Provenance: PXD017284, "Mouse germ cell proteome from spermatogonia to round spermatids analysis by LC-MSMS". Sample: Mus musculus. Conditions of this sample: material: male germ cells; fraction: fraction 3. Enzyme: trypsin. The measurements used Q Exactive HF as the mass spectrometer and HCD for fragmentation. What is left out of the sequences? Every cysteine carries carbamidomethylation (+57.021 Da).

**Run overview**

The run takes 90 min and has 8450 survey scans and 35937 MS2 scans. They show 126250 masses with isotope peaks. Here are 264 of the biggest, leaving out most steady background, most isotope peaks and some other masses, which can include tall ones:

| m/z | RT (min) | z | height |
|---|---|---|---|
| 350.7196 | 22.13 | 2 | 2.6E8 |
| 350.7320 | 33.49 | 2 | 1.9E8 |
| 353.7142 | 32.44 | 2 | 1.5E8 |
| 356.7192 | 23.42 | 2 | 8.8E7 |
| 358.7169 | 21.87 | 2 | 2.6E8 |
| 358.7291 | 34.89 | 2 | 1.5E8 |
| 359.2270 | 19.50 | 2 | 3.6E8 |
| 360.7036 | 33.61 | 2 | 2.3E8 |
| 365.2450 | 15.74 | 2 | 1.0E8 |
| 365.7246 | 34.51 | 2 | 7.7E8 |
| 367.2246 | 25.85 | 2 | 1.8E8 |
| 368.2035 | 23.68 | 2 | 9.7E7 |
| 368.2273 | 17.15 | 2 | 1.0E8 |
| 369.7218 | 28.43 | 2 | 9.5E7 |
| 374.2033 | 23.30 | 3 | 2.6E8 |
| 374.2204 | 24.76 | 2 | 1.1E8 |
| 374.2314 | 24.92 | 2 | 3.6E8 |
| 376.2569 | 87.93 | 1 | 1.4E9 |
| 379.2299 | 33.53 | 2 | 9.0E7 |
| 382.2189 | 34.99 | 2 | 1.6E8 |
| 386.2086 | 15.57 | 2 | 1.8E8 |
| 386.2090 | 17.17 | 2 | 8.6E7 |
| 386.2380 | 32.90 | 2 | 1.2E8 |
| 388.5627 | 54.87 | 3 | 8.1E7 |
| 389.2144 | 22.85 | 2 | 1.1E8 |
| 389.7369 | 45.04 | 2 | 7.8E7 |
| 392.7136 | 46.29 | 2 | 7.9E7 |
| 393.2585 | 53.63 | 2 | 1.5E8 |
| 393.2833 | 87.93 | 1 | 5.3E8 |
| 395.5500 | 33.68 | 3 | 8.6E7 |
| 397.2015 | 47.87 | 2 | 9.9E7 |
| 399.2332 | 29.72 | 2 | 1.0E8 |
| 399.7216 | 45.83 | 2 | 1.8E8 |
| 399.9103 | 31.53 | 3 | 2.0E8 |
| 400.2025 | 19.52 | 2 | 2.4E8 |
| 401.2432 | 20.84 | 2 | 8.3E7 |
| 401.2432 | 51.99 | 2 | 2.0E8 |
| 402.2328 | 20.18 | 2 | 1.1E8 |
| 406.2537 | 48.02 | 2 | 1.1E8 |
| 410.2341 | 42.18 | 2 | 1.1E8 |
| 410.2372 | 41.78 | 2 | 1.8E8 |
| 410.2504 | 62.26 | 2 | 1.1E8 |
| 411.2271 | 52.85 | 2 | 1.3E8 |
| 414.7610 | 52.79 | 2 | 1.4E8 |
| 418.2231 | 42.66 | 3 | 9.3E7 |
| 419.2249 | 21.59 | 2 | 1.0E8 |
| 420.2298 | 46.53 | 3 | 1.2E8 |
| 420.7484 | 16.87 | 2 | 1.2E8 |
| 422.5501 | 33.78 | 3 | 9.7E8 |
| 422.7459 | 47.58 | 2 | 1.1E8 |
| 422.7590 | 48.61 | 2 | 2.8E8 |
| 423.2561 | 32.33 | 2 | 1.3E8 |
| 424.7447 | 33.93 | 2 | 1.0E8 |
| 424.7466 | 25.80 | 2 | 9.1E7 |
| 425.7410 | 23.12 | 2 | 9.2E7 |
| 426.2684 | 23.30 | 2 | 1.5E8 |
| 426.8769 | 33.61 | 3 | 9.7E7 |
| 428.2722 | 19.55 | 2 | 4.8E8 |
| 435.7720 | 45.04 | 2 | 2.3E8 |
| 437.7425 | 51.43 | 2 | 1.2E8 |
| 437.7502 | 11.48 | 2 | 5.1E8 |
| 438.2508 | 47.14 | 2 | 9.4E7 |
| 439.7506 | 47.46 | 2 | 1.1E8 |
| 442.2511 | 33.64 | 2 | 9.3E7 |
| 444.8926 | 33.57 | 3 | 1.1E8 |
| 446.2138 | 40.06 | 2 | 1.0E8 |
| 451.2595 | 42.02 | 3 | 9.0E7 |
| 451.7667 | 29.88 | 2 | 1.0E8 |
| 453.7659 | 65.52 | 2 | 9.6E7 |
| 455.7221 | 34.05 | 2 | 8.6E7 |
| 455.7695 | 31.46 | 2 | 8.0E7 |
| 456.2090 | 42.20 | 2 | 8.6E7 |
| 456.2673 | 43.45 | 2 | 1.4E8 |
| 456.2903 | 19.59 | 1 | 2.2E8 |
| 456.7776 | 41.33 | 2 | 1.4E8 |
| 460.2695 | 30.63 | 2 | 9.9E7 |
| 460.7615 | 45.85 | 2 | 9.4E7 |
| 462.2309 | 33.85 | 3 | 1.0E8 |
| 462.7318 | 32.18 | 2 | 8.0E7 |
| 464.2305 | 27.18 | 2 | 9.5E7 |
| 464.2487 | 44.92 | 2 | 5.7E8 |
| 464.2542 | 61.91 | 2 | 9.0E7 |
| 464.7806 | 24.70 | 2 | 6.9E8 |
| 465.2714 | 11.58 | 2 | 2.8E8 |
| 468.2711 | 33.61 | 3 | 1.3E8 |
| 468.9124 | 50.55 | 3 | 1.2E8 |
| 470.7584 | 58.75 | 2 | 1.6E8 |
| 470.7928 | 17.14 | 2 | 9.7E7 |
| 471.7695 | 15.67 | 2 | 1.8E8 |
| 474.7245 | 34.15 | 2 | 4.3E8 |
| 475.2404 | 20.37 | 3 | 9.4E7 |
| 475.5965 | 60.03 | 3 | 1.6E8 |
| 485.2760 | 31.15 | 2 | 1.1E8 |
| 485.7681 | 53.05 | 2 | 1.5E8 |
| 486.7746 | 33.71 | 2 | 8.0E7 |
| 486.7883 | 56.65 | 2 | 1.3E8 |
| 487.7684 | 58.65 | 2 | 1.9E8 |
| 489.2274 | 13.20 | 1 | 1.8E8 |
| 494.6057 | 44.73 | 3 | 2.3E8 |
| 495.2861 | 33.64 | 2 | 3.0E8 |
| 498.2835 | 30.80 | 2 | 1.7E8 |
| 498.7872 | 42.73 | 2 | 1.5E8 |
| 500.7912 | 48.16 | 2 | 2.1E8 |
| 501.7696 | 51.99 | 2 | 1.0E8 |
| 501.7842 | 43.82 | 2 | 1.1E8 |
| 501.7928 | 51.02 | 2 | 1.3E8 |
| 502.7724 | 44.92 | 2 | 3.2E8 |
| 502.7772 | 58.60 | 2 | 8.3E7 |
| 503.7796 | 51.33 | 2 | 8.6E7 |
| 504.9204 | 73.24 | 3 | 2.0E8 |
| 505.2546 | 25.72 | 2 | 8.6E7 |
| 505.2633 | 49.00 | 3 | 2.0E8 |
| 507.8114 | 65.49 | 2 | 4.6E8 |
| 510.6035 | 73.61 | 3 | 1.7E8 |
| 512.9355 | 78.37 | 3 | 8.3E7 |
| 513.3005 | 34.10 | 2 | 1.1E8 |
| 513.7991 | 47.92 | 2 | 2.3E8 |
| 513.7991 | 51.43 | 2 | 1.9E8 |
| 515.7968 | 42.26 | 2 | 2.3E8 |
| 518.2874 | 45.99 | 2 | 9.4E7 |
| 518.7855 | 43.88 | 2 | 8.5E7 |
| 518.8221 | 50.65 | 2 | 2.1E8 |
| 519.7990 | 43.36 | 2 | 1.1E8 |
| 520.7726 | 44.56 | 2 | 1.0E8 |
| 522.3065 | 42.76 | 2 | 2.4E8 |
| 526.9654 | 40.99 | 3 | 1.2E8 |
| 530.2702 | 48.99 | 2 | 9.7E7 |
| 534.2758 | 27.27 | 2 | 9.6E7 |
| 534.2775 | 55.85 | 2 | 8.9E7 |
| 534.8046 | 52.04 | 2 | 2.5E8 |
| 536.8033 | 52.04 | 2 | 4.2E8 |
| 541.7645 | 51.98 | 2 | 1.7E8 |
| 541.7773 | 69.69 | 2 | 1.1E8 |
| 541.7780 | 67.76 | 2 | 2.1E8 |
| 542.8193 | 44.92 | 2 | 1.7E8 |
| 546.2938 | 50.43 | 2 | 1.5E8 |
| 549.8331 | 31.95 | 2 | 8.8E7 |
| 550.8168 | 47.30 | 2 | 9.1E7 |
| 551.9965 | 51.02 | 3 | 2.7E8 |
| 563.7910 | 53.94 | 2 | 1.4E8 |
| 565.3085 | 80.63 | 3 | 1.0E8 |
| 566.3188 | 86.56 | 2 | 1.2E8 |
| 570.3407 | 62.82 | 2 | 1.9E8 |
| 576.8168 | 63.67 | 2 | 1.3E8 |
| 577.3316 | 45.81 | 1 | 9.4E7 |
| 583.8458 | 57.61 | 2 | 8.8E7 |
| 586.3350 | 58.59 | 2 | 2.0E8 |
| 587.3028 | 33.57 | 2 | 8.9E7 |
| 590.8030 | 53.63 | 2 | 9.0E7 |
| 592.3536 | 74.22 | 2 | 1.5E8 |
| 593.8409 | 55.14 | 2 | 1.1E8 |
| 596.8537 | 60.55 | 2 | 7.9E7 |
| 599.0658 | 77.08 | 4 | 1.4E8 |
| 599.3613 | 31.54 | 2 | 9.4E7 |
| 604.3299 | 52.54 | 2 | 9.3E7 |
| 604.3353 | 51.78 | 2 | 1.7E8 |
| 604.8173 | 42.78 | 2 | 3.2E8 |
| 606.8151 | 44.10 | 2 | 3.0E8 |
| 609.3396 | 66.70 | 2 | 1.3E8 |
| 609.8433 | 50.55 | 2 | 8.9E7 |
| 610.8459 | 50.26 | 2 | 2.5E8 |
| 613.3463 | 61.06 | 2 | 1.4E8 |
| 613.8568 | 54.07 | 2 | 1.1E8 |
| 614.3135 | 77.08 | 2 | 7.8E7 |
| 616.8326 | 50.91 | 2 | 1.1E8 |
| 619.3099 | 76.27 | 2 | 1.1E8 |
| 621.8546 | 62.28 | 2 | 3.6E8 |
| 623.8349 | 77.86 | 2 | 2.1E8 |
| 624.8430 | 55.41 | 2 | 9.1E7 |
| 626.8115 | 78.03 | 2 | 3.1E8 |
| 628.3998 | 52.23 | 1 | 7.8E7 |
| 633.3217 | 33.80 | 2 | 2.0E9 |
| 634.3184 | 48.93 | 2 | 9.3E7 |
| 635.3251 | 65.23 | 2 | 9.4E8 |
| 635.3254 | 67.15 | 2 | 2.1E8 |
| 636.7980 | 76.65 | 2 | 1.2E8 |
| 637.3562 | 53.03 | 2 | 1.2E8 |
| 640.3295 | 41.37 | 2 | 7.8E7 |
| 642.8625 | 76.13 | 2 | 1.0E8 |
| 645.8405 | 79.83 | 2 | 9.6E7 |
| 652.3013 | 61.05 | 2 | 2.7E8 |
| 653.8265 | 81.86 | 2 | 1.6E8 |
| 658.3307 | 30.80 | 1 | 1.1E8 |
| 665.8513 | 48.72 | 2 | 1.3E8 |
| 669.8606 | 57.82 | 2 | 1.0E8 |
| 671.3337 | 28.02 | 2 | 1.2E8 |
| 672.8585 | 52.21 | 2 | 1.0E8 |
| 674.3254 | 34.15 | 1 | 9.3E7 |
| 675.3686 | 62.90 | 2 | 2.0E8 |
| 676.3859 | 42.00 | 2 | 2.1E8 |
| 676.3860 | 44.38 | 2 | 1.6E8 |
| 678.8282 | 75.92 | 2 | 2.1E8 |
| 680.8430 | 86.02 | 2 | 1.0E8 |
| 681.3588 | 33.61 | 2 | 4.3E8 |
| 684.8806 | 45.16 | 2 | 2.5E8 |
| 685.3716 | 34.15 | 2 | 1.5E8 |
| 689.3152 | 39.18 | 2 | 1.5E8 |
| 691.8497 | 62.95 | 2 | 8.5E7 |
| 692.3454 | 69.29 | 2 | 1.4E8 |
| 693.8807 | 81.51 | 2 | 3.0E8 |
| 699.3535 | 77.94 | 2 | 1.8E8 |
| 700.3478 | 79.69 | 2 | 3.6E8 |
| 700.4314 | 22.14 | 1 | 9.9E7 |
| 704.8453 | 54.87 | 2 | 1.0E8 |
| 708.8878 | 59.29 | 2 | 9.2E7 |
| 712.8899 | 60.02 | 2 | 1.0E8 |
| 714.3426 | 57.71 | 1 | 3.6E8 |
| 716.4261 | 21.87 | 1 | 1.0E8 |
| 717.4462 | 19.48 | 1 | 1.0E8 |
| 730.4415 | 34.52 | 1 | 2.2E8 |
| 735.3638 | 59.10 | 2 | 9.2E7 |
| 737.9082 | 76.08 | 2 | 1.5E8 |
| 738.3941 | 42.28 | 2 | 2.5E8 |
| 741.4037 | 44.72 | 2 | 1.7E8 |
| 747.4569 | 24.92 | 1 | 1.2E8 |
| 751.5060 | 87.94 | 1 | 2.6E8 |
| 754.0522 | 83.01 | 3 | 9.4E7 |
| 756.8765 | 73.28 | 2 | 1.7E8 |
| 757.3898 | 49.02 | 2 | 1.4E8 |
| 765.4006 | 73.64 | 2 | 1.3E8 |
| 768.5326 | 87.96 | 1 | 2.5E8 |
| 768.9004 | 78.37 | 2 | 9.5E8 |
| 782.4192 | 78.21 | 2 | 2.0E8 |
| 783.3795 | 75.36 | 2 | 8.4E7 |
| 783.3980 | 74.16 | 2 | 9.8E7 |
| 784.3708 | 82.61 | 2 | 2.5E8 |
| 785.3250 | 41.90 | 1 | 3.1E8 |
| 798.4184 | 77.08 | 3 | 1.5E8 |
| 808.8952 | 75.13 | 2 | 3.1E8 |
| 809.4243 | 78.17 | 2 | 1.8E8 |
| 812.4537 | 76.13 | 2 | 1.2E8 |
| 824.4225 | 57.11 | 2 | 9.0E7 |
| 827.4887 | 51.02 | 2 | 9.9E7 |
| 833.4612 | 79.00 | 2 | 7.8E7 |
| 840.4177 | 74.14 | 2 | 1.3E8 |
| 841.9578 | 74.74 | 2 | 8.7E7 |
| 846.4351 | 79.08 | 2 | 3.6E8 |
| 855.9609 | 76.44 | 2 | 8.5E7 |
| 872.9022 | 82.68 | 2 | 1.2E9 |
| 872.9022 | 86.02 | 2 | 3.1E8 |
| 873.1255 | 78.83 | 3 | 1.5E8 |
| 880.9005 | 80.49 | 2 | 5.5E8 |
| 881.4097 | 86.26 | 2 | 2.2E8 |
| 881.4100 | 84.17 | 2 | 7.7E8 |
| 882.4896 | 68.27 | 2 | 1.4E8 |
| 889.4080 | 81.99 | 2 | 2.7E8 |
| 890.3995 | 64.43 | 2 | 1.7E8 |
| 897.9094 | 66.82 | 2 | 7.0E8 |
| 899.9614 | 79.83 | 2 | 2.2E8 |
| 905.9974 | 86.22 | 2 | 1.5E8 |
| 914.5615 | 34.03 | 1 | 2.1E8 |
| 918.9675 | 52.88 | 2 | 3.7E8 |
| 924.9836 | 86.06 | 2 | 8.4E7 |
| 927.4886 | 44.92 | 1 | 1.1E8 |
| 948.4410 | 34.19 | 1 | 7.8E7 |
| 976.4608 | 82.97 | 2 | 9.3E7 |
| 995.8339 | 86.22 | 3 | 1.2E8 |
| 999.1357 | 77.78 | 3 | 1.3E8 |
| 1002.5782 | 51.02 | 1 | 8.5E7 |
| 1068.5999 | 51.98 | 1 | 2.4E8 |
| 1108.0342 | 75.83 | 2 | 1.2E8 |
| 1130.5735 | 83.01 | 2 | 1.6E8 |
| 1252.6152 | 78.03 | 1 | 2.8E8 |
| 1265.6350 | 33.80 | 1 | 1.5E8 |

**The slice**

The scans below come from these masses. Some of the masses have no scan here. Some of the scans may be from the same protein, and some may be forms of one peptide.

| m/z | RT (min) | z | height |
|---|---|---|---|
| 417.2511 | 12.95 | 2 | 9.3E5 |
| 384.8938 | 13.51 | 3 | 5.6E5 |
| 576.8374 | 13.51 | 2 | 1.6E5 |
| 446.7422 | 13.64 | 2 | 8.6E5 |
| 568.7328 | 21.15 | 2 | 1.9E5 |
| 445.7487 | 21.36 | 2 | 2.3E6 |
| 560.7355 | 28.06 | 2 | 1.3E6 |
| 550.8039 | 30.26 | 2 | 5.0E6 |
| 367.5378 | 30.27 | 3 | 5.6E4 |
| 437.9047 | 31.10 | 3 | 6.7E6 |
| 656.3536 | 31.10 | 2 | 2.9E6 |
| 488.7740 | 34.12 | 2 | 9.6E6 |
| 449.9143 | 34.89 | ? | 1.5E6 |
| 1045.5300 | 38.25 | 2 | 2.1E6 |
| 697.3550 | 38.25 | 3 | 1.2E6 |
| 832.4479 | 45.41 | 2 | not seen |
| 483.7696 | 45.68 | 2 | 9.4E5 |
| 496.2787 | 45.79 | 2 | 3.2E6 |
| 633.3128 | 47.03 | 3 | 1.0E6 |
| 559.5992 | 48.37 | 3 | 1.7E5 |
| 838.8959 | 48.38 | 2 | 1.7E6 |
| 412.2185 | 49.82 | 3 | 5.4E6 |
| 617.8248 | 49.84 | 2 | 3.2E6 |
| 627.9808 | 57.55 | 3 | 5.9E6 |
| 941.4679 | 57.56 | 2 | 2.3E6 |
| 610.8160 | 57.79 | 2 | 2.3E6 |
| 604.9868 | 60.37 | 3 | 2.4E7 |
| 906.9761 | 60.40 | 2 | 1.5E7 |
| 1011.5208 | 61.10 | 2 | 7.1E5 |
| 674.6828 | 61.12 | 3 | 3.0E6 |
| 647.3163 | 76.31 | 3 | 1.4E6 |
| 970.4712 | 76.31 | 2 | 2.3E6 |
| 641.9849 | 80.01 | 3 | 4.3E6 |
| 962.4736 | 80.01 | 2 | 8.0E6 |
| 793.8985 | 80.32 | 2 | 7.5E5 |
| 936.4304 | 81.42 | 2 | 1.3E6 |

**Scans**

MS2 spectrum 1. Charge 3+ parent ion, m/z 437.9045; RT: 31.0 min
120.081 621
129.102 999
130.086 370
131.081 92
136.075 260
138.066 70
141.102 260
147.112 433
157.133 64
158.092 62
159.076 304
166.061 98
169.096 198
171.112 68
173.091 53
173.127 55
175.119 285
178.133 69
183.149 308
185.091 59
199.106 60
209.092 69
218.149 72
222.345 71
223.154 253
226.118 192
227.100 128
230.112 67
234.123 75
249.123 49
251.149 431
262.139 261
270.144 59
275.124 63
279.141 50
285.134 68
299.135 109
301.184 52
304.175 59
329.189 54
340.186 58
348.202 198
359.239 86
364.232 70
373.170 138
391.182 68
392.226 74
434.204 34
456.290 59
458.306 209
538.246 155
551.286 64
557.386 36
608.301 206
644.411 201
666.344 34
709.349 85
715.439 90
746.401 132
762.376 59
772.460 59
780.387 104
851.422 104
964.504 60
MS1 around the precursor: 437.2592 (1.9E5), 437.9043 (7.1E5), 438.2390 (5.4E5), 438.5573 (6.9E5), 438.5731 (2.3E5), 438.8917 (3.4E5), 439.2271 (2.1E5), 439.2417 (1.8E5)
Fragment ions: {"147.11": "y1 +K", "262.14": "y2 +D", "391.18": "y3 +E", "538.25": "y4 +F", "666.34": "y5 +K", "780.39": "y6 +N", "851.42": "y7 +A", "964.50": "y8 +L", "551.29": "y9++ +H", "348.20": "b3 +PLH", "129.10": "y1-H2O", "130.09": "y1-NH3", "373.17": "y3-H2O", "762.38": "y6-H2O", "183.15": "a2", "364.23": "int LHL", "120.08": "immonium F"}
Best match: PLHLANKFEDK, 0.99
Source protein: Protein disulfide-isomerase A3 (Pdia3, P27773)

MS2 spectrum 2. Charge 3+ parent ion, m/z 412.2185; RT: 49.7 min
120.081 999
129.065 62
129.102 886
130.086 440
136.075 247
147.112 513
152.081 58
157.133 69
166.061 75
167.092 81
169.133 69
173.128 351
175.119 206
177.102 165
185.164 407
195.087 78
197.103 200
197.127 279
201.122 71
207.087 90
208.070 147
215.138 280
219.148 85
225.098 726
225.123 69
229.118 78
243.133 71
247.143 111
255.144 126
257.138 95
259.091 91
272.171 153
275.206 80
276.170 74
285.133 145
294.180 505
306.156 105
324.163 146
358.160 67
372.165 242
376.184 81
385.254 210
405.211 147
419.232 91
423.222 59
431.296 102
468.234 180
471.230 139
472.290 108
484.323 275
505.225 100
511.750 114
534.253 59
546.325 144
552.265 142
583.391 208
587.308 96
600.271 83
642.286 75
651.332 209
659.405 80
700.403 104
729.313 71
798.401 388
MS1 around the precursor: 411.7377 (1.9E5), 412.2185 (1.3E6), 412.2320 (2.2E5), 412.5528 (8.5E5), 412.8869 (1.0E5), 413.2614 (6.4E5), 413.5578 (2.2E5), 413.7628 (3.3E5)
Fragment ions: {"147.11": "y1 +K", "294.18": "y2 +F", "423.22": "y3 +E", "552.27": "y4 +E", "651.33": "y5 +V", "798.40": "y6 +F", "468.23": "y7++ +H", "511.75": "y8++ +S", "129.10": "y1-H2O", "130.09": "y1-NH3", "276.17": "y2-H2O", "405.21": "y3-H2O", "534.25": "y4-H2O", "185.16": "a2", "306.16": "int VSH-H2O", "324.16": "int VSH", "358.16": "int VEE", "372.17": "int SHF", "376.18": "int FVE", "471.23": "int VSHF", "505.23": "int FVEE", "120.08": "immonium F"}
Best match: LVSHFVEEFK, 0.99
Source protein: Heat shock 70 kDa protein 1-like (Hspa1l, P16627) (or a close relative)

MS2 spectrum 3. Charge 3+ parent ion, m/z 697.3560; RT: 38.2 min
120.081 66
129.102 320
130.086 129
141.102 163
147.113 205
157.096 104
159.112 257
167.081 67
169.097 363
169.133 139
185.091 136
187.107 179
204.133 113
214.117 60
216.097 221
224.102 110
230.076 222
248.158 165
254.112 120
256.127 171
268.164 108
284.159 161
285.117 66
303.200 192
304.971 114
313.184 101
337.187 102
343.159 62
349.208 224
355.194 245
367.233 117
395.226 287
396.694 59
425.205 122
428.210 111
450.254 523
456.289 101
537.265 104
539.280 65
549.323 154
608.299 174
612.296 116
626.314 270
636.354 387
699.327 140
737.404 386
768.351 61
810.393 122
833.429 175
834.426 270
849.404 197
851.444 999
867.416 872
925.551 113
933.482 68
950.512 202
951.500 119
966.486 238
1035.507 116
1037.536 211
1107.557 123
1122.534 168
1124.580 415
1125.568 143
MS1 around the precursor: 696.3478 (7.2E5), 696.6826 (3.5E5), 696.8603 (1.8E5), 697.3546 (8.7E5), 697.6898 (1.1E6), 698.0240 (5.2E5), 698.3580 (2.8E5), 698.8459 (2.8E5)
Fragment ions: {"147.11": "y1 +K", "248.16": "y2 +T", "349.21": "y3 +T", "450.25": "y4 +T", "549.32": "y5 +V", "636.35": "y6 +S", "737.40": "y7 +T", "851.44": "y8 +N", "950.51": "y9 +V", "1037.54": "y10 +S", "1124.58": "y11 +S", "169.10": "b2 +AP", "268.16": "b3 +V", "355.19": "b4 +S", "539.28": "b6 +PS", "626.31": "b7 +S", "810.39": "b9 +PS", "867.42": "b10 +G", "966.49": "b11 +V", "129.10": "y1-H2O", "130.09": "y1-NH3", "833.43": "y8-H2O", "834.43": "y8-NH3", "933.48": "y9-NH3", "1107.56": "y11-NH3", "337.19": "b4-H2O", "608.30": "b7-H2O", "849.40": "b10-H2O", "1035.51": "b12-H2O", "1122.53": "b13-H2O", "141.10": "a2", "157.10": "int GV", "159.11": "int VS-CO", "167.08": "int SP-H2O", "185.09": "int SP", "187.11": "int VS", "214.12": "int VN", "216.10": "int NT", "284.16": "int PVS", "428.21": "int PSGVS"}
Best match: APVSPSSPSGVSSVNTSVTTTK, 0.98
Source protein: Golgin subfamily A member 5 (Golga5, Q9QYE6)

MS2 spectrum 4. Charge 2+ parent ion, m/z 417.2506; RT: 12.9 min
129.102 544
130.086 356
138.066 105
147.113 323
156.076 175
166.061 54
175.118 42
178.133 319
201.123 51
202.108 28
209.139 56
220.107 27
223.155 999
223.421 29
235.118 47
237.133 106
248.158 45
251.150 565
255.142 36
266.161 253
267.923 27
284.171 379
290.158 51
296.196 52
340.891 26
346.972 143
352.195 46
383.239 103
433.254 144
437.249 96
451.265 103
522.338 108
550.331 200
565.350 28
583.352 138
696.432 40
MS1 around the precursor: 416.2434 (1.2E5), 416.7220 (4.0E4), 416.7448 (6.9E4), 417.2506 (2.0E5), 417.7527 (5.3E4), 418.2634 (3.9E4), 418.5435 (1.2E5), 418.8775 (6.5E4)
Fragment ions: {"147.11": "y1 +K", "284.17": "y2 +H", "383.24": "y3 +V", "583.35": "y5 +TV", "696.43": "y6 +I", "251.15": "b2 +HI", "352.20": "b3 +T", "451.27": "b4 +V", "550.33": "b5 +V", "129.10": "y1-H2O", "130.09": "y1-NH3", "266.16": "y2-H2O", "565.35": "y5-H2O", "433.25": "b4-H2O", "223.16": "a2", "522.34": "a5", "201.12": "int TV", "209.14": "int VH-CO", "237.13": "int VH", "437.25": "int TVVH"}
Best match: HITVVHK, 0.99
Source protein: Zinc finger protein 800 (Znf800, Q0VEE6)

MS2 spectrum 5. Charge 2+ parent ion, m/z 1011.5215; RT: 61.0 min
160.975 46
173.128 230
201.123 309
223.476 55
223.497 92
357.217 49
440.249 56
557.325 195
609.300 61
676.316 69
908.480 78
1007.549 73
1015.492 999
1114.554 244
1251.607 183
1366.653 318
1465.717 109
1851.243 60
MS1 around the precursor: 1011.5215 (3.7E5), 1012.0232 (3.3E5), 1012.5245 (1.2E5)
Fragment ions: {"676.32": "y5", "1015.49": "y8 +PLE", "1114.55": "y9 +V", "1251.61": "y10 +H", "1366.65": "y11 +N(+0.98)", "1465.72": "y12 +V", "201.12": "b2 +TV", "557.33": "b6", "908.48": "b9 +VN(+0.98)H", "1007.55": "b10 +V", "173.13": "a2"}
Best match: TVVSGLVN(+0.98)HVPLEQMQNR, 0.90
Source protein: Aminoacyl tRNA synthase complex-interacting multifunctional protein 1 (Aimp1, P31230)

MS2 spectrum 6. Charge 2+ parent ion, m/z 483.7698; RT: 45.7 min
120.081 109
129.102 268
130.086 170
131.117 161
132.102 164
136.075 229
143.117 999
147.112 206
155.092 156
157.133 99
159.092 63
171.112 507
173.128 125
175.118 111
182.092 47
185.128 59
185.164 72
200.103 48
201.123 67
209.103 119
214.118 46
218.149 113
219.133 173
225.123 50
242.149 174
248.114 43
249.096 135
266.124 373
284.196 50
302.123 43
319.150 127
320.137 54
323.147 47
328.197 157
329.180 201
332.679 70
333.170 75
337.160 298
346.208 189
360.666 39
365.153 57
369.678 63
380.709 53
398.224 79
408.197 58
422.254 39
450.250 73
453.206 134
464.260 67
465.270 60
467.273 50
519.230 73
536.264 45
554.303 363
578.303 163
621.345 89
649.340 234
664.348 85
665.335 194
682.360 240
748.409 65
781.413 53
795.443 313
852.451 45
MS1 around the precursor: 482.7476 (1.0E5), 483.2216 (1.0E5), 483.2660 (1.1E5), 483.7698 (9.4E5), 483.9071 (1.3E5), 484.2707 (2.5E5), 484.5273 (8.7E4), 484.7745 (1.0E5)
Fragment ions: {"147.11": "y1 +K", "218.15": "y2 +A", "346.21": "y3 +Q", "242.15": "b2 +QL", "129.10": "y1-H2O", "130.09": "y1-NH3", "201.12": "y2-NH3", "328.20": "y3-H2O", "329.18": "y3-NH3", "225.12": "b2-NH3"}
Best match: QLHELQAK, 0.90
Source protein: PHD finger protein 21A (Phf21a, Q6ZPK0)

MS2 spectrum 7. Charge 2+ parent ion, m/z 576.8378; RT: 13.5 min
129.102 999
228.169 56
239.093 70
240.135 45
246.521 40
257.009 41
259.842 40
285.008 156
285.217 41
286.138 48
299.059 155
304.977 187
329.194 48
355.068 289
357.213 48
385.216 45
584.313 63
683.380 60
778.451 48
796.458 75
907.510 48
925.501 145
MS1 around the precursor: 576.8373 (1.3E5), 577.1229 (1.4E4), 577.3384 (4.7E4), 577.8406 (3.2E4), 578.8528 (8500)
Fragment ions: {"385.22": "y3 +HTK", "584.31": "y5 +AQ", "683.38": "y6 +V", "796.46": "y7 +I", "925.50": "y8 +E", "228.17": "b2 +VK", "357.21": "b3 +E", "129.10": "y1-H2O", "778.45": "y7-H2O", "907.51": "y8-H2O"}
Best match: VKEIVAQHTK, 0.99
Source protein: 1-phosphatidylinositol 4,5-bisphosphate phosphodiesterase (Plcb4, Q91UZ1)

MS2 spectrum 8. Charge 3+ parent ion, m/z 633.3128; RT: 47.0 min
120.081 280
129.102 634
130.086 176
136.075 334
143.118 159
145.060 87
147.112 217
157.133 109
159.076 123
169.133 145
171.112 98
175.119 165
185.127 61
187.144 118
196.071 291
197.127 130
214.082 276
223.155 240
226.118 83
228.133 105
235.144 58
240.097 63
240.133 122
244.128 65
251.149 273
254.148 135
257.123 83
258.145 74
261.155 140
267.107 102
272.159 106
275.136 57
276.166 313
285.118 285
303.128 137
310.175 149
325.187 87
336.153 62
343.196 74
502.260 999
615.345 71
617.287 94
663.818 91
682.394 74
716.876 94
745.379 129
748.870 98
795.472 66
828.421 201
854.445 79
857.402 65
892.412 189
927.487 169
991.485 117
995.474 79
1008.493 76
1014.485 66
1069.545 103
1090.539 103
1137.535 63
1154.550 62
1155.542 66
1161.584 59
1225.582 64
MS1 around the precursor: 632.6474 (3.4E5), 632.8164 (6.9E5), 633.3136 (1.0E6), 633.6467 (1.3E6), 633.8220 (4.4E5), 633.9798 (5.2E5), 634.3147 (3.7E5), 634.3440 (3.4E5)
Fragment ions: {"175.12": "y1 +R", "276.17": "y2 +T", "502.26": "y4 +PE", "617.29": "y5 +D", "745.38": "y6 +K", "892.41": "y7 +M(+15.99)", "991.49": "y8 +V", "1154.55": "y9 +Y", "1225.58": "y10 +A", "663.82": "y11++ +T", "748.87": "y13++ +GL", "145.06": "b2 +GS", "303.13": "b4 +SA", "828.42": "y7-CH4SO", "927.49": "y8-CH4SO", "1161.58": "y10-CH4SO", "716.88": "y13-CH4SO++", "214.08": "b3-H2O", "285.12": "b4-H2O", "275.14": "a4", "228.13": "int AVG", "240.13": "int SAV-H2O", "254.15": "int GLT-H2O", "258.15": "int SAV", "272.16": "int GLT", "336.15": "int TAY", "343.20": "int GLTA", "136.08": "immonium Y"}
Best match: GSSAVGLTAYVM(+15.99)KDPETR, 0.99
Source protein: DNA replication licensing factor MCM4 (Mcm4, P49717)

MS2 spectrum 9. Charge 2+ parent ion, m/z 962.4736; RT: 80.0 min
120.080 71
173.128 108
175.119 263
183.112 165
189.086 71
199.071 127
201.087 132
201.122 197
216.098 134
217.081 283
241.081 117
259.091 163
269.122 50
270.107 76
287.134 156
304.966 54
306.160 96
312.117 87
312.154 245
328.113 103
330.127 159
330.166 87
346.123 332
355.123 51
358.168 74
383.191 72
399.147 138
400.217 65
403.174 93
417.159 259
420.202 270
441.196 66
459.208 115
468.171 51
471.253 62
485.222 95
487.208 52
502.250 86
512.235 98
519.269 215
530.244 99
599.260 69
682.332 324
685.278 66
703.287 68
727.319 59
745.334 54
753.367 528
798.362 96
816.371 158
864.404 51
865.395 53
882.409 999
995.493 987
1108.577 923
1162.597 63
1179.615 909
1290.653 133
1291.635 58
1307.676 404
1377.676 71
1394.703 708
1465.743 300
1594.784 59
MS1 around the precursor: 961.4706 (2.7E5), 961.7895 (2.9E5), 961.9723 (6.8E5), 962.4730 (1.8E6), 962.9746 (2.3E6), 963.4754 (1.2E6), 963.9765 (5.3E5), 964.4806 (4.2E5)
Fragment ions: {"175.12": "y1 +R", "306.16": "y2 +M", "420.20": "y3 +N", "519.27": "y4 +V", "682.33": "y5 +Y", "753.37": "y6 +A", "882.41": "y7 +E", "995.49": "y8 +I", "1108.58": "y9 +L", "1179.62": "y10 +A", "1307.68": "y11 +Q", "1394.70": "y12 +S", "1465.74": "y13 +A", "1594.78": "y14 +E", "201.12": "b2 +LS", "330.17": "b3 +E", "459.21": "b4 +E", "530.24": "b5 +A", "745.33": "b7 +SQ", "816.37": "b8 +A", "403.17": "y3-NH3", "864.40": "y7-H2O", "1162.60": "y10-NH3", "1290.65": "y11-NH3", "1377.68": "y12-NH3", "183.11": "b2-H2O", "312.15": "b3-H2O", "441.20": "b4-H2O", "512.24": "b5-H2O", "599.26": "b6-H2O", "727.32": "b7-H2O", "798.36": "b8-H2O", "173.13": "a2", "502.25": "a5", "189.09": "int SE-CO", "199.07": "int SE-H2O", "201.09": "int EA", "216.10": "int SQ", "217.08": "int SE", "241.08": "int EE-H2O", "259.09": "int EE", "269.12": "int ASQ-H2O", "287.13": "int ASQ", "312.12": "int EEA-H2O", "328.11": "int SEE-H2O", "330.13": "int EEA", "346.12": "int SEE", "400.22": "int SQAL", "417.16": "int SEEA"}
Best match: LSEEASQALIEAYVNMR, 0.99
Source protein: DNA replication licensing factor MCM4 (Mcm4, P49717)

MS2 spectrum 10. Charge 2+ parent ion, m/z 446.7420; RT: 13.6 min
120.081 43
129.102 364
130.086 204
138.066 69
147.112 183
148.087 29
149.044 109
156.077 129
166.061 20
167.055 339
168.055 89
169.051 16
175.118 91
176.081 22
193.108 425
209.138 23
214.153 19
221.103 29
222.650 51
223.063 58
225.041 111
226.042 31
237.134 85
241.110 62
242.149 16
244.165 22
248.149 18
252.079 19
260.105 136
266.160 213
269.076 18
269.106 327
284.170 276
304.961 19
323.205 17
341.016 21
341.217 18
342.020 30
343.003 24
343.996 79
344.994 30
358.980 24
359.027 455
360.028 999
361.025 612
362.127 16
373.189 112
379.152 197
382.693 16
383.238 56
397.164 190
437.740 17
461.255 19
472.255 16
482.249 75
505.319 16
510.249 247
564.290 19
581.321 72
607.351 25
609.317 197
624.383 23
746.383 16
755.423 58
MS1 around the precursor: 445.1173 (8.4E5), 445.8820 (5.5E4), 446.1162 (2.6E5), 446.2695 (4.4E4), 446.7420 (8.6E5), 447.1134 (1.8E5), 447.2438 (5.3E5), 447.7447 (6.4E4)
Fragment ions: {"147.11": "y1 +K", "284.17": "y2 +H", "383.24": "y3 +V", "624.38": "y5 +QI", "755.42": "y6 +M", "269.11": "b2 +HM", "397.16": "b3 +Q", "510.25": "b4 +I", "609.32": "b5 +V", "746.38": "b6 +H", "129.10": "y1-H2O", "130.09": "y1-NH3", "266.16": "y2-H2O", "607.35": "y5-NH3", "379.15": "b3-H2O", "241.11": "a2", "581.32": "a5", "437.74": "precursor-H2O++", "341.22": "int QIV", "373.19": "int MQI", "472.26": "int MQIV"}
Best match: HMQIVHK, 0.99
Source protein: Zinc finger protein 800 (Znf800, Q0VEE6)

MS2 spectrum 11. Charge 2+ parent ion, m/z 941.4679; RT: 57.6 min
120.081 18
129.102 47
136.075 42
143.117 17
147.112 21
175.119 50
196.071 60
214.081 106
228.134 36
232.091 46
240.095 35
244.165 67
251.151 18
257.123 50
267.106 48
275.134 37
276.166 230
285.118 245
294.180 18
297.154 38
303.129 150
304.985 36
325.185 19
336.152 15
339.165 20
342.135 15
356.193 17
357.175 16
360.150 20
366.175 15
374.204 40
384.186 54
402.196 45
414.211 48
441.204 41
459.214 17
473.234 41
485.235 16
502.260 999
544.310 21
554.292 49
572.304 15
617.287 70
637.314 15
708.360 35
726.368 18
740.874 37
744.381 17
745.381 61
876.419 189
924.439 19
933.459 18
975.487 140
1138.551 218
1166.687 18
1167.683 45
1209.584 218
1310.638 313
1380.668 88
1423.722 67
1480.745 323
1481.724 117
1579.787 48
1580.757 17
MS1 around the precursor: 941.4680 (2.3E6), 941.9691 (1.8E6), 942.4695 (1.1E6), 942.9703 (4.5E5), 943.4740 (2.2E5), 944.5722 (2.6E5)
Against scan 8, the neutral mass is about 16.00 Da lighter. Shared peaks include that scan's b4, y1, y2, y4, y5 and y6. Moved by the same mass, divided by the ion's charge: that scan's y7 to 876.42, y8 to 975.49, y9 to 1138.55, y10 to 1209.58, y13++ to 740.87.
Fragment ions: {"175.12": "y1 +R", "276.17": "y2 +T", "502.26": "y4 +PE", "617.29": "y5 +D", "745.38": "y6 +K", "876.42": "y7 +M", "975.49": "y8 +V", "1138.55": "y9 +Y", "1209.58": "y10 +A", "1310.64": "y11 +T", "1423.72": "y12 +L", "1480.75": "y13 +G", "740.87": "y13++", "232.09": "b3 +GSS", "303.13": "b4 +A", "402.20": "b5 +V", "459.21": "b6 +G", "572.30": "b7 +L", "744.38": "b9 +TA", "1380.67": "b14", "485.24": "y4-NH3", "214.08": "b3-H2O", "285.12": "b4-H2O", "384.19": "b5-H2O", "441.20": "b6-H2O", "554.29": "b7-H2O", "726.37": "b9-H2O", "275.13": "a4", "374.20": "a5", "544.31": "a7", "228.13": "int AVG", "336.15": "int TAY", "136.08": "immonium Y"}
Best match: GSSAVGLTAYVMKDPETR, 0.99
Source protein: DNA replication licensing factor MCM4 (Mcm4, P49717)

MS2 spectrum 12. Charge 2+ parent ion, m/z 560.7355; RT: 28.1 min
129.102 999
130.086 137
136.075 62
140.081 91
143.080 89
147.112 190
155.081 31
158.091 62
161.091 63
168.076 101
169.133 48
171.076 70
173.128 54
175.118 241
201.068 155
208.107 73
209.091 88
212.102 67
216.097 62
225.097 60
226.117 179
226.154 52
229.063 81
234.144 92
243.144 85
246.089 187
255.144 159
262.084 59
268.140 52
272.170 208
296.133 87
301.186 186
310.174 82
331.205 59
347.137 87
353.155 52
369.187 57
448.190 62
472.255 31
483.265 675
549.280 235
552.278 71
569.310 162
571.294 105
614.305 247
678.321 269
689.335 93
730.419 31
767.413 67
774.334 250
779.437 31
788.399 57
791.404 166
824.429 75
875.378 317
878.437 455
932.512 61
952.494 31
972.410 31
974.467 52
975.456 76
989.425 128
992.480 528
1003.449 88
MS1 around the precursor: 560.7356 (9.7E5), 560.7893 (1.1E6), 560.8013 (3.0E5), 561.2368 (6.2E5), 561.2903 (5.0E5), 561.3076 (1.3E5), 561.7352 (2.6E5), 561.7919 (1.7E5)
Fragment ions: {"175.12": "y1 +R", "272.17": "y2 +P", "483.27": "y4 +PN", "614.31": "y5 +M", "774.33": "y6 +C", "875.38": "y7 +T", "989.43": "y8 +N", "246.09": "b2 +MN", "347.14": "b3 +T", "158.09": "y1-NH3", "255.14": "y2-NH3", "369.19": "y3-NH3", "229.06": "b2-NH3"}
Best match: MNTCMPNPR, 0.99
Source protein: Condensin-2 complex subunit H2 (Ncaph2, Q8BSP2)

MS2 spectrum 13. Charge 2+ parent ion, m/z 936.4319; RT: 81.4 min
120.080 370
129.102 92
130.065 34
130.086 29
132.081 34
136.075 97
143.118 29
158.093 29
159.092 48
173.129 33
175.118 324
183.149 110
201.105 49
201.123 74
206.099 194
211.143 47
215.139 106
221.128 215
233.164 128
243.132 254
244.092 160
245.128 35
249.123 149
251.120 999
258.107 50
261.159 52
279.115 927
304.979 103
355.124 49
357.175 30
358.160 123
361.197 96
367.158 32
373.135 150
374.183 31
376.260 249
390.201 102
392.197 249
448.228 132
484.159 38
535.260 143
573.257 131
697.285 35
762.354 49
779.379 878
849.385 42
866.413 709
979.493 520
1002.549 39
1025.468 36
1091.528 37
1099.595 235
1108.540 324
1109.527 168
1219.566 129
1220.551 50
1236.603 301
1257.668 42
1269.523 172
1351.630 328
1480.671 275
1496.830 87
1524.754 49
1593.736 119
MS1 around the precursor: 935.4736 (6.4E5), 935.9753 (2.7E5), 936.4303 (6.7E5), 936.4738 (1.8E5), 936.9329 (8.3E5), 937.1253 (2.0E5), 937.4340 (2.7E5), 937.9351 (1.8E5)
Fragment ions: {"175.12": "y1 +R", "361.20": "y2 +W", "448.23": "y3 +S", "535.26": "y4 +S", "779.38": "y6 +PF", "866.41": "y7 +S", "979.49": "y8 +L", "1108.54": "y9 +E", "1236.60": "y10 +Q", "1351.63": "y11 +D", "1480.67": "y12 +E", "1593.74": "y13 +L", "279.12": "b2 +MF", "392.20": "b3 +L", "158.09": "y1-NH3", "762.35": "y6-NH3", "849.39": "y7-NH3", "1219.57": "y10-NH3", "374.18": "b3-H2O", "251.12": "a2", "173.13": "int LS-CO", "201.12": "int LS", "215.14": "int LE-CO", "233.16": "int FL-CO", "243.13": "int LE", "244.09": "int DQ", "245.13": "int PF", "258.11": "int QE", "261.16": "int FL", "355.12": "int EDQ-H2O", "358.16": "int LED", "373.14": "int EDQ", "390.20": "int FLE", "120.08": "immonium F", "159.09": "immonium W"}
Best match: MFLEDQELSPFSSWR, 0.99
Source protein: Intercellular adhesion molecule 1 (Tcam1, Q99NB3)
Probable co-eluting peptide: SREEAPPGDQSDPLASAPPILGGWFGR [z=3] - b5 573.26, y9 1002.55, y10 1099.60, y12 1257.67, b12 1269.52

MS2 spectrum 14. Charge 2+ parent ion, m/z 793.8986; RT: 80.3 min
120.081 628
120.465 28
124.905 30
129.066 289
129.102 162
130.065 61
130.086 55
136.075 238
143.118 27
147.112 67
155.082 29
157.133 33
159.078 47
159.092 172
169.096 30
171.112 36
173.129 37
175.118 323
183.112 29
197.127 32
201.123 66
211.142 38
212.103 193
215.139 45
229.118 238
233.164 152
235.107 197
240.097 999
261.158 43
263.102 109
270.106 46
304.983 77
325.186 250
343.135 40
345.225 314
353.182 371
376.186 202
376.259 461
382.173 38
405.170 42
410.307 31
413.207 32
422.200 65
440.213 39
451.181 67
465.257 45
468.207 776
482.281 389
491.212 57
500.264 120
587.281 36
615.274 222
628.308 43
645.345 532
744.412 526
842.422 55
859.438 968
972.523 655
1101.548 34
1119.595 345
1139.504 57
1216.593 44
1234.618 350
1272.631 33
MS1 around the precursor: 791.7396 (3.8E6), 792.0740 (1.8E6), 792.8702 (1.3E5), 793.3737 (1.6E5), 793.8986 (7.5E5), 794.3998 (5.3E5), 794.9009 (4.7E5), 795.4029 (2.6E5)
Fragment ions: {"175.12": "y1 +R", "345.23": "y3 +GL", "482.28": "y4 +H", "645.35": "y5 +Y", "744.41": "y6 +V", "859.44": "y7 +D", "972.52": "y8 +L", "1119.60": "y9 +F", "1234.62": "y10 +D", "240.10": "b2 +(-17.03)-QQ", "353.18": "b3 +I", "468.21": "b4 +D", "615.27": "b5 +F", "465.26": "y4-NH3", "451.18": "b4-NH3", "212.10": "a2", "325.19": "a3", "440.21": "a4", "587.28": "a5", "143.12": "int GL-CO", "171.11": "int GL", "201.12": "int ID-CO", "229.12": "int ID", "233.16": "int FL-CO", "235.11": "int DF-CO", "261.16": "int FL", "263.10": "int DF", "376.19": "int IDF", "491.21": "int DFLD", "120.08": "immonium F", "136.08": "immonium Y"}
Best match: (-17.03)-QQIDFLDVYHGLR, 0.99
Source protein: LETM1 domain-containing protein 1 (Letmd1, Q924L1)

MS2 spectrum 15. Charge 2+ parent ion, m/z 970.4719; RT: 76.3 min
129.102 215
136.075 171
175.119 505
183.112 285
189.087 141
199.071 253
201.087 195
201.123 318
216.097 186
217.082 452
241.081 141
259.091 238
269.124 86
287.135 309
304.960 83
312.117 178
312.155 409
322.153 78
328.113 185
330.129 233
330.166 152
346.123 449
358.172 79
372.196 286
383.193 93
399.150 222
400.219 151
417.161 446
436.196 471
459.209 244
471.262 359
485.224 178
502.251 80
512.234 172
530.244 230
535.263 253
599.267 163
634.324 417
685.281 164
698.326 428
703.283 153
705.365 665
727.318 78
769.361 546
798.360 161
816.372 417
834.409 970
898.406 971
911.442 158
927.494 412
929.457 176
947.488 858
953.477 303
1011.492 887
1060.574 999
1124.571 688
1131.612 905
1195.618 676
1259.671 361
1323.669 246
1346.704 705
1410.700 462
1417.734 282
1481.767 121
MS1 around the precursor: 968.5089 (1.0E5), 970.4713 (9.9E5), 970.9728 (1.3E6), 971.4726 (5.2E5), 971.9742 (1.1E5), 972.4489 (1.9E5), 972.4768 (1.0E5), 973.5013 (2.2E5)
Against scan 9, the neutral mass is about 16.00 Da heavier. The peaks in common include that scan's b2, b3, b4, b5, b8 and y1. Shifted by that mass: that scan's y2 to 322.15, y3 to 436.20, y4 to 535.26, y5 to 698.33, y6 to 769.36.
Fragment ions: {"175.12": "y1 +R", "322.15": "y2 +M(+15.99)", "436.20": "y3 +N", "535.26": "y4 +V", "698.33": "y5 +Y", "769.36": "y6 +A", "898.41": "y7 +E", "1011.49": "y8 +I", "1124.57": "y9 +L", "1195.62": "y10 +A", "1323.67": "y11 +Q", "1410.70": "y12 +S", "201.12": "b2 +LS", "330.17": "b3 +E", "459.21": "b4 +E", "530.24": "b5 +A", "816.37": "b8 +SQA", "929.46": "b9 +L", "372.20": "y3-CH4SO", "471.26": "y4-CH4SO", "634.32": "y5-CH4SO", "705.37": "y6-CH4SO", "834.41": "y7-CH4SO", "947.49": "y8-CH4SO", "1060.57": "y9-CH4SO", "1131.61": "y10-CH4SO", "1259.67": "y11-CH4SO", "1346.70": "y12-CH4SO", "1417.73": "y13-CH4SO", "183.11": "b2-H2O", "312.16": "b3-H2O", "512.23": "b5-H2O", "599.27": "b6-H2O", "727.32": "b7-H2O", "798.36": "b8-H2O", "911.44": "b9-H2O", "502.25": "a5", "189.09": "int SE-CO", "199.07": "int SE-H2O", "201.09": "int EA", "216.10": "int SQ", "217.08": "int SE", "241.08": "int EE-H2O", "259.09": "int EE", "269.12": "int ASQ-H2O", "287.14": "int ASQ", "312.12": "int EEA-H2O", "328.11": "int SEE-H2O", "330.13": "int EEA", "346.12": "int SEE", "358.17": "int ASQA", "400.22": "int SQAL", "417.16": "int SEEA", "136.08": "immonium Y"}
Best match: LSEEASQALIEAYVNM(+15.99)R, 0.99
Source protein: DNA replication licensing factor MCM4 (Mcm4, P49717)

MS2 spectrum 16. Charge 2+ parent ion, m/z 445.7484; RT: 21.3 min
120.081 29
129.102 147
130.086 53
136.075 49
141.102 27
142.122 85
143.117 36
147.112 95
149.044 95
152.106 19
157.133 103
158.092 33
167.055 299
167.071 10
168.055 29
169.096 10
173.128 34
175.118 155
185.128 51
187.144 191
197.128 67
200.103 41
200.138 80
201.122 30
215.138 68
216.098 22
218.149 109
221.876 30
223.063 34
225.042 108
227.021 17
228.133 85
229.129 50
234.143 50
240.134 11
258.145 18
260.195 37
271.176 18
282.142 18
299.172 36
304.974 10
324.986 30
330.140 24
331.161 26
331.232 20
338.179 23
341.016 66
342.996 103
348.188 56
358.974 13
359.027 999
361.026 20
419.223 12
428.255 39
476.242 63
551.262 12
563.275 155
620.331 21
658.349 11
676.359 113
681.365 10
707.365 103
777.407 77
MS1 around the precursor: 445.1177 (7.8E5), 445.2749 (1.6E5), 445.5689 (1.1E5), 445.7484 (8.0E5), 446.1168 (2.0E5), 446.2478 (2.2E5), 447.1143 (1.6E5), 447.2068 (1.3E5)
Fragment ions: {"147.11": "y1 +K", "234.14": "y2 +S", "348.19": "y3 +N", "419.22": "y4 +A", "476.24": "y5 +G", "563.28": "y6 +S", "282.14": "y6++", "676.36": "y7 +L", "777.41": "y8 +T", "215.14": "b2 +IT", "129.10": "y1-H2O", "130.09": "y1-NH3", "331.16": "y3-NH3", "658.35": "y7-H2O", "197.13": "b2-H2O", "187.14": "a2", "216.10": "int SGA", "240.13": "int LSG-H2O", "258.15": "int LSG", "330.14": "int SGAN"}
Best match: ITLSGANSK, 0.99
Source protein: Zinc finger protein 800 (Znf800, Q0VEE6)

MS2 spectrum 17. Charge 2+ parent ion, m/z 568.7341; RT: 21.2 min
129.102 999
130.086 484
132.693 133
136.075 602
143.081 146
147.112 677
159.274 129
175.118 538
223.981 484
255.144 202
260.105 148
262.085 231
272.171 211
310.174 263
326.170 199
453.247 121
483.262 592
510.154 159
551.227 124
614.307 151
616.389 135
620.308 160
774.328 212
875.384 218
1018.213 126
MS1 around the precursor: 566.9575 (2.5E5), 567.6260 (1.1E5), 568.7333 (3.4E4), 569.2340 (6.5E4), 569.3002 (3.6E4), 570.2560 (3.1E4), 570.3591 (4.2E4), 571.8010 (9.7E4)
Against scan 12, the neutral mass is about 16.00 Da heavier. Recurring here: that scan's y1, y2, y4, y5, y6 and y7. Moved by the same mass: that scan's b2 to 262.09.
Fragment ions: {"175.12": "y1 +R", "272.17": "y2 +P", "483.26": "y4 +PN", "614.31": "y5 +M", "774.33": "y6 +C", "875.38": "y7 +T", "262.09": "b2 +M(+15.99)N", "255.14": "y2-NH3"}
Best match: M(+15.99)NTCMPNPR, 0.99
Source protein: Condensin-2 complex subunit H2 (Ncaph2, Q8BSP2)

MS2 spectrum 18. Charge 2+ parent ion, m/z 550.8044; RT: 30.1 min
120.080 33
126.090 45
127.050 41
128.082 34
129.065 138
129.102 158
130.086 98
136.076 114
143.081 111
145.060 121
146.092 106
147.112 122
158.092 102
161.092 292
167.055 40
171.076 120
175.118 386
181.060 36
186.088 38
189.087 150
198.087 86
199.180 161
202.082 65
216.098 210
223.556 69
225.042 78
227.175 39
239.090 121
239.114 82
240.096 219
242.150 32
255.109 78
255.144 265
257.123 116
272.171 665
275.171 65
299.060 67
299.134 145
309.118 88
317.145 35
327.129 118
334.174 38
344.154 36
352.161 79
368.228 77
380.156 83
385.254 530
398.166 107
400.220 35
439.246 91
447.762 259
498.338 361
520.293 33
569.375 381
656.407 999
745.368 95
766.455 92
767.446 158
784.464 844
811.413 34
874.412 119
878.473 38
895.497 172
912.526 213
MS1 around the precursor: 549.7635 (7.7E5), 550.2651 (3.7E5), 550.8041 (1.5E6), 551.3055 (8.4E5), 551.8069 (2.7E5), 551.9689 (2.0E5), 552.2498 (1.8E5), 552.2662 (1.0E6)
Fragment ions: {"175.12": "y1 +R", "272.17": "y2 +P", "385.25": "y3 +L", "498.34": "y4 +I", "569.38": "y5 +A", "656.41": "y6 +S", "784.46": "y7 +Q", "912.53": "y8 +Q", "189.09": "b2 +TS", "317.15": "b3 +Q", "158.09": "y1-NH3", "255.14": "y2-NH3", "368.23": "y3-NH3", "766.46": "y7-H2O", "895.50": "y8-NH3", "447.76": "y8-H2O++", "171.08": "b2-H2O", "299.13": "b3-H2O", "161.09": "a2", "198.09": "int SQ-H2O", "199.18": "int IL-CO", "216.10": "int SQ", "227.18": "int IL", "257.12": "int QQ", "344.15": "int SQQ", "400.22": "int QSAI"}
Best match: TSQQSAILPR, 0.99
Source protein: Condensin-2 complex subunit H2 (Ncaph2, Q8BSP2)

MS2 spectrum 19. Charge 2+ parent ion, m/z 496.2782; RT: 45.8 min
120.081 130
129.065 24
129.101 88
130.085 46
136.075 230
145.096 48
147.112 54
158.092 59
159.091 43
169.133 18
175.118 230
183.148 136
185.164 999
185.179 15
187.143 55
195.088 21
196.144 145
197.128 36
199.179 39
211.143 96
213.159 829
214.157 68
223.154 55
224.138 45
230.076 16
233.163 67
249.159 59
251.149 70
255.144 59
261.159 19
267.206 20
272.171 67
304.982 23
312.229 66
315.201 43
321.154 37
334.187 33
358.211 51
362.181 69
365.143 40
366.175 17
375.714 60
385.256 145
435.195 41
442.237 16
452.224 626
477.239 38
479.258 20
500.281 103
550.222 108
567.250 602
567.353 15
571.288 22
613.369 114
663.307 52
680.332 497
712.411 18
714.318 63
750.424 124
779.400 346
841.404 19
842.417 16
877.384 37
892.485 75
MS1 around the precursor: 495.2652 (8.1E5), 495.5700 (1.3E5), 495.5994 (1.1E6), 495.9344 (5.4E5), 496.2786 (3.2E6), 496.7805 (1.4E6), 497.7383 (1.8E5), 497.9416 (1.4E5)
Fragment ions: {"175.12": "y1 +R", "452.22": "y4 +GGY", "567.25": "y5 +N(+0.98)", "680.33": "y6 +L", "779.40": "y7 +V", "892.49": "y8 +L", "213.16": "b2 +VL", "312.23": "b3 +V", "158.09": "y1-NH3", "321.15": "y2-NH3", "435.20": "y4-NH3", "550.22": "y5-NH3", "663.31": "y6-NH3", "185.16": "a2", "230.08": "int N(+0.98)GG", "136.08": "immonium Y"}
Best match: VLVLN(+0.98)GGYR, 0.99
Source protein: DNA/RNA-binding protein KIN17 (Kin, Q8K339)

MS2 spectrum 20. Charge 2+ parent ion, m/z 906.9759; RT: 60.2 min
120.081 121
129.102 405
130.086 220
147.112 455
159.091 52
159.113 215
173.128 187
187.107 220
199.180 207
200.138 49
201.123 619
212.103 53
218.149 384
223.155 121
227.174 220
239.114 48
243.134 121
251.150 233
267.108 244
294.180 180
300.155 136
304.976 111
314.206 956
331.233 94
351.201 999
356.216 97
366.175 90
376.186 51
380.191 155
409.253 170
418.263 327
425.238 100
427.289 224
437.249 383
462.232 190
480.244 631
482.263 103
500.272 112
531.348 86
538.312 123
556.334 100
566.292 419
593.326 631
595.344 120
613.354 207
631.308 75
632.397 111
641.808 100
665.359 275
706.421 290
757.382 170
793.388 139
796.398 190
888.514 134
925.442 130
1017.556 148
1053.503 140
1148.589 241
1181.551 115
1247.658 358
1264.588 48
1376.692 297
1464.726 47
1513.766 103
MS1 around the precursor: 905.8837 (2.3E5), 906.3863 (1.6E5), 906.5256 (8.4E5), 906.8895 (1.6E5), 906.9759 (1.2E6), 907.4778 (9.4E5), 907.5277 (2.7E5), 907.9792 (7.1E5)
Fragment ions: {"147.11": "y1 +K", "218.15": "y2 +A", "331.23": "y3 +I", "418.26": "y4 +S", "531.35": "y5 +L", "632.40": "y6 +T", "888.51": "y8 +QQ", "1017.56": "y9 +E", "1148.59": "y10 +M", "1247.66": "y11 +V", "1376.69": "y12 +E", "1513.77": "y13 +H", "757.38": "y13++", "187.11": "b2 +SV", "437.25": "b4 +LH", "566.29": "b5 +E", "665.36": "b6 +V", "796.40": "b7 +M", "925.44": "b8 +E", "1053.50": "b9 +Q", "1181.55": "b10 +Q", "641.81": "b11++ +T", "129.10": "y1-H2O", "130.09": "y1-NH3", "200.14": "y2-H2O", "201.12": "y2-NH3", "314.21": "y3-NH3", "500.27": "y9-H2O++", "1264.59": "b11-H2O", "1464.73": "b13-H2O", "159.11": "a2", "409.25": "a4", "223.16": "int LH-CO", "239.11": "int HE-CO", "251.15": "int LH", "267.11": "int HE", "366.18": "int HEV", "380.19": "int LHE"}
Best match: SVLHEVMEQQTLSIAK, 0.99
Source protein: DNA replication licensing factor MCM4 (Mcm4, P49717)

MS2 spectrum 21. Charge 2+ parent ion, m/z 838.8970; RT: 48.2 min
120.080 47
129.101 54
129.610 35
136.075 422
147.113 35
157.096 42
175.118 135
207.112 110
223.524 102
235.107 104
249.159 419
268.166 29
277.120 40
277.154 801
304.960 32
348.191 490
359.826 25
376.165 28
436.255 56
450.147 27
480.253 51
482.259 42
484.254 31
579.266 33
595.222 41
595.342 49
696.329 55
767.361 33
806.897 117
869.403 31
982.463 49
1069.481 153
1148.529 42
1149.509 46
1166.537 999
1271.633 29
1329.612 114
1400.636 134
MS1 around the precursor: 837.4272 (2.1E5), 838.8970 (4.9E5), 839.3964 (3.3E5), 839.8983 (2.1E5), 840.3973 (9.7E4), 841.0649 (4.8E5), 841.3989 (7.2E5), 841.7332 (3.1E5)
Fragment ions: {"175.12": "y1 +R", "480.25": "y4 +TGF", "696.33": "y6 +SE", "767.36": "y7 +A", "982.46": "y9 +NT", "1069.48": "y10 +S", "1166.54": "y11 +P", "1329.61": "y12 +Y", "1400.64": "y13 +A", "277.15": "b2 +IY", "348.19": "b3 +A", "1148.53": "y11-H2O", "1149.51": "y11-NH3", "249.16": "a2", "207.11": "int YA-CO", "235.11": "int YA", "120.08": "immonium F", "136.08": "immonium Y"}
Best match: IYAYPSNTASETGFR, 0.99
Source protein: Transmembrane protein 192 (Tmem192, Q9CXT7)

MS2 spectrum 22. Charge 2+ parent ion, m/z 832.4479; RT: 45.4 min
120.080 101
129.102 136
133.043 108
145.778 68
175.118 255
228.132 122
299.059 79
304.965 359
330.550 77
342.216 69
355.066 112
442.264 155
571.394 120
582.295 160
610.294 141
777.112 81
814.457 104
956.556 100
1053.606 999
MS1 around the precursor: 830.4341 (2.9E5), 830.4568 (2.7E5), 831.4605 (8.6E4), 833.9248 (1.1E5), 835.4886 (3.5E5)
Fragment ions: {"175.12": "y1 +R", "571.39": "y5", "956.56": "y9", "1053.61": "y10 +P", "228.13": "b2 +VQ", "610.29": "b6", "342.22": "y3-NH3", "582.30": "a6"}
Best match: VQSGTHPAAQDVLALR picked at isotope +1, 0.90
Source protein: LETM1 domain-containing protein 1 (Letmd1, Q924L1)

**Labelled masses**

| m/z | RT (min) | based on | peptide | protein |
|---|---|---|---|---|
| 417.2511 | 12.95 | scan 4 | HITVVHK | Znf800 |
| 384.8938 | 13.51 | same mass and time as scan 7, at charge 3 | VKEIVAQHTK | Plcb4 |
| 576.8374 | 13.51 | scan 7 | VKEIVAQHTK | Plcb4 |
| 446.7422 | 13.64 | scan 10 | HMQIVHK | Znf800 |
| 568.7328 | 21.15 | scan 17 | M(+15.99)NTCMPNPR | Ncaph2 |
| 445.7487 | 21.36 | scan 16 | ITLSGANSK | Znf800 |
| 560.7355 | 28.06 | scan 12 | MNTCMPNPR | Ncaph2 |
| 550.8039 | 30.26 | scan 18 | TSQQSAILPR | Ncaph2 |
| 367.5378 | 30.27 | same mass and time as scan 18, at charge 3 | TSQQSAILPR | Ncaph2 |
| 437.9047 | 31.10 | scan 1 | PLHLANKFEDK | Pdia3 |
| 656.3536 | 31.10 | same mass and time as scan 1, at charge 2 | PLHLANKFEDK | Pdia3 |
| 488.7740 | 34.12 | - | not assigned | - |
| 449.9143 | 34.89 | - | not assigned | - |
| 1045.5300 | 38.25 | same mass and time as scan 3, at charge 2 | APVSPSSPSGVSSVNTSVTTTK | Golga5 |
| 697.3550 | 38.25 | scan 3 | APVSPSSPSGVSSVNTSVTTTK | Golga5 |
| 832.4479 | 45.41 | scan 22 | VQSGTHPAAQDVLALR picked at isotope +1 | Letmd1 |
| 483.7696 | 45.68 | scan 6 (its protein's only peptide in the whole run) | QLHELQAK | Phf21a (rests on one peptide) |
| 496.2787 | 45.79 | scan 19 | VLVLN(+0.98)GGYR | Kin |
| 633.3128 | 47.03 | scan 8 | GSSAVGLTAYVM(+15.99)KDPETR | Mcm4 |
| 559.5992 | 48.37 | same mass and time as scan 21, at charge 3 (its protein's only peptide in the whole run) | IYAYPSNTASETGFR | Tmem192 (rests on one peptide) |
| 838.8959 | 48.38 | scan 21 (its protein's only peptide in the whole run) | IYAYPSNTASETGFR | Tmem192 (rests on one peptide) |
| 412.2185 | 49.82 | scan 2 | LVSHFVEEFK | Hspa1l (or a close relative) |
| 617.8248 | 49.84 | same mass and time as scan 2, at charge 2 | LVSHFVEEFK | Hspa1l (or a close relative) |
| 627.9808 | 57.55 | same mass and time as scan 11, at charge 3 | GSSAVGLTAYVMKDPETR | Mcm4 |
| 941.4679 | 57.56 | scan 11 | GSSAVGLTAYVMKDPETR | Mcm4 |
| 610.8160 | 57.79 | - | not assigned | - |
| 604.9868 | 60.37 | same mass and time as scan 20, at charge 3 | SVLHEVMEQQTLSIAK | Mcm4 |
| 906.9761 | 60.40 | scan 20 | SVLHEVMEQQTLSIAK | Mcm4 |
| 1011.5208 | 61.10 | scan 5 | TVVSGLVN(+0.98)HVPLEQMQNR | Aimp1 |
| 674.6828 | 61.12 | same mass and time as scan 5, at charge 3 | TVVSGLVN(+0.98)HVPLEQMQNR | Aimp1 |
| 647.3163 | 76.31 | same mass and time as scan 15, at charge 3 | LSEEASQALIEAYVNM(+15.99)R | Mcm4 |
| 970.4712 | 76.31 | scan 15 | LSEEASQALIEAYVNM(+15.99)R | Mcm4 |
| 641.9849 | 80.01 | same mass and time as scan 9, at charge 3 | LSEEASQALIEAYVNMR | Mcm4 |
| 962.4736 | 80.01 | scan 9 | LSEEASQALIEAYVNMR | Mcm4 |
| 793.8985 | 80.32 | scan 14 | (-17.03)-QQIDFLDVYHGLR | Letmd1 |
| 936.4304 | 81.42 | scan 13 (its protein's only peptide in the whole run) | MFLEDQELSPFSSWR | Tcam1 (rests on one peptide) |

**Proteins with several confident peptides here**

- Scans 4, 10 and 16: 3 peptides of Zinc finger protein 800 (Znf800, Q0VEE6). These scans cover residues 377-392 and 535-541 of its 662 residues.
- Scans 8, 9, 11, 15 and 20: 3 peptides of DNA replication licensing factor MCM4 (Mcm4, P49717). These scans cover residues 536-553, 584-599 and 701-717 of its 862 residues.
- Scans 12, 17 and 18: 2 peptides of Condensin-2 complex subunit H2 (Ncaph2, Q8BSP2). These scans cover residues 181-189 and 276-285 of its 607 residues.
- Scans 14 and 22: 2 peptides of LETM1 domain-containing protein 1 (Letmd1, Q924L1). These scans cover residues 175-187 and 221-236 of its 360 residues.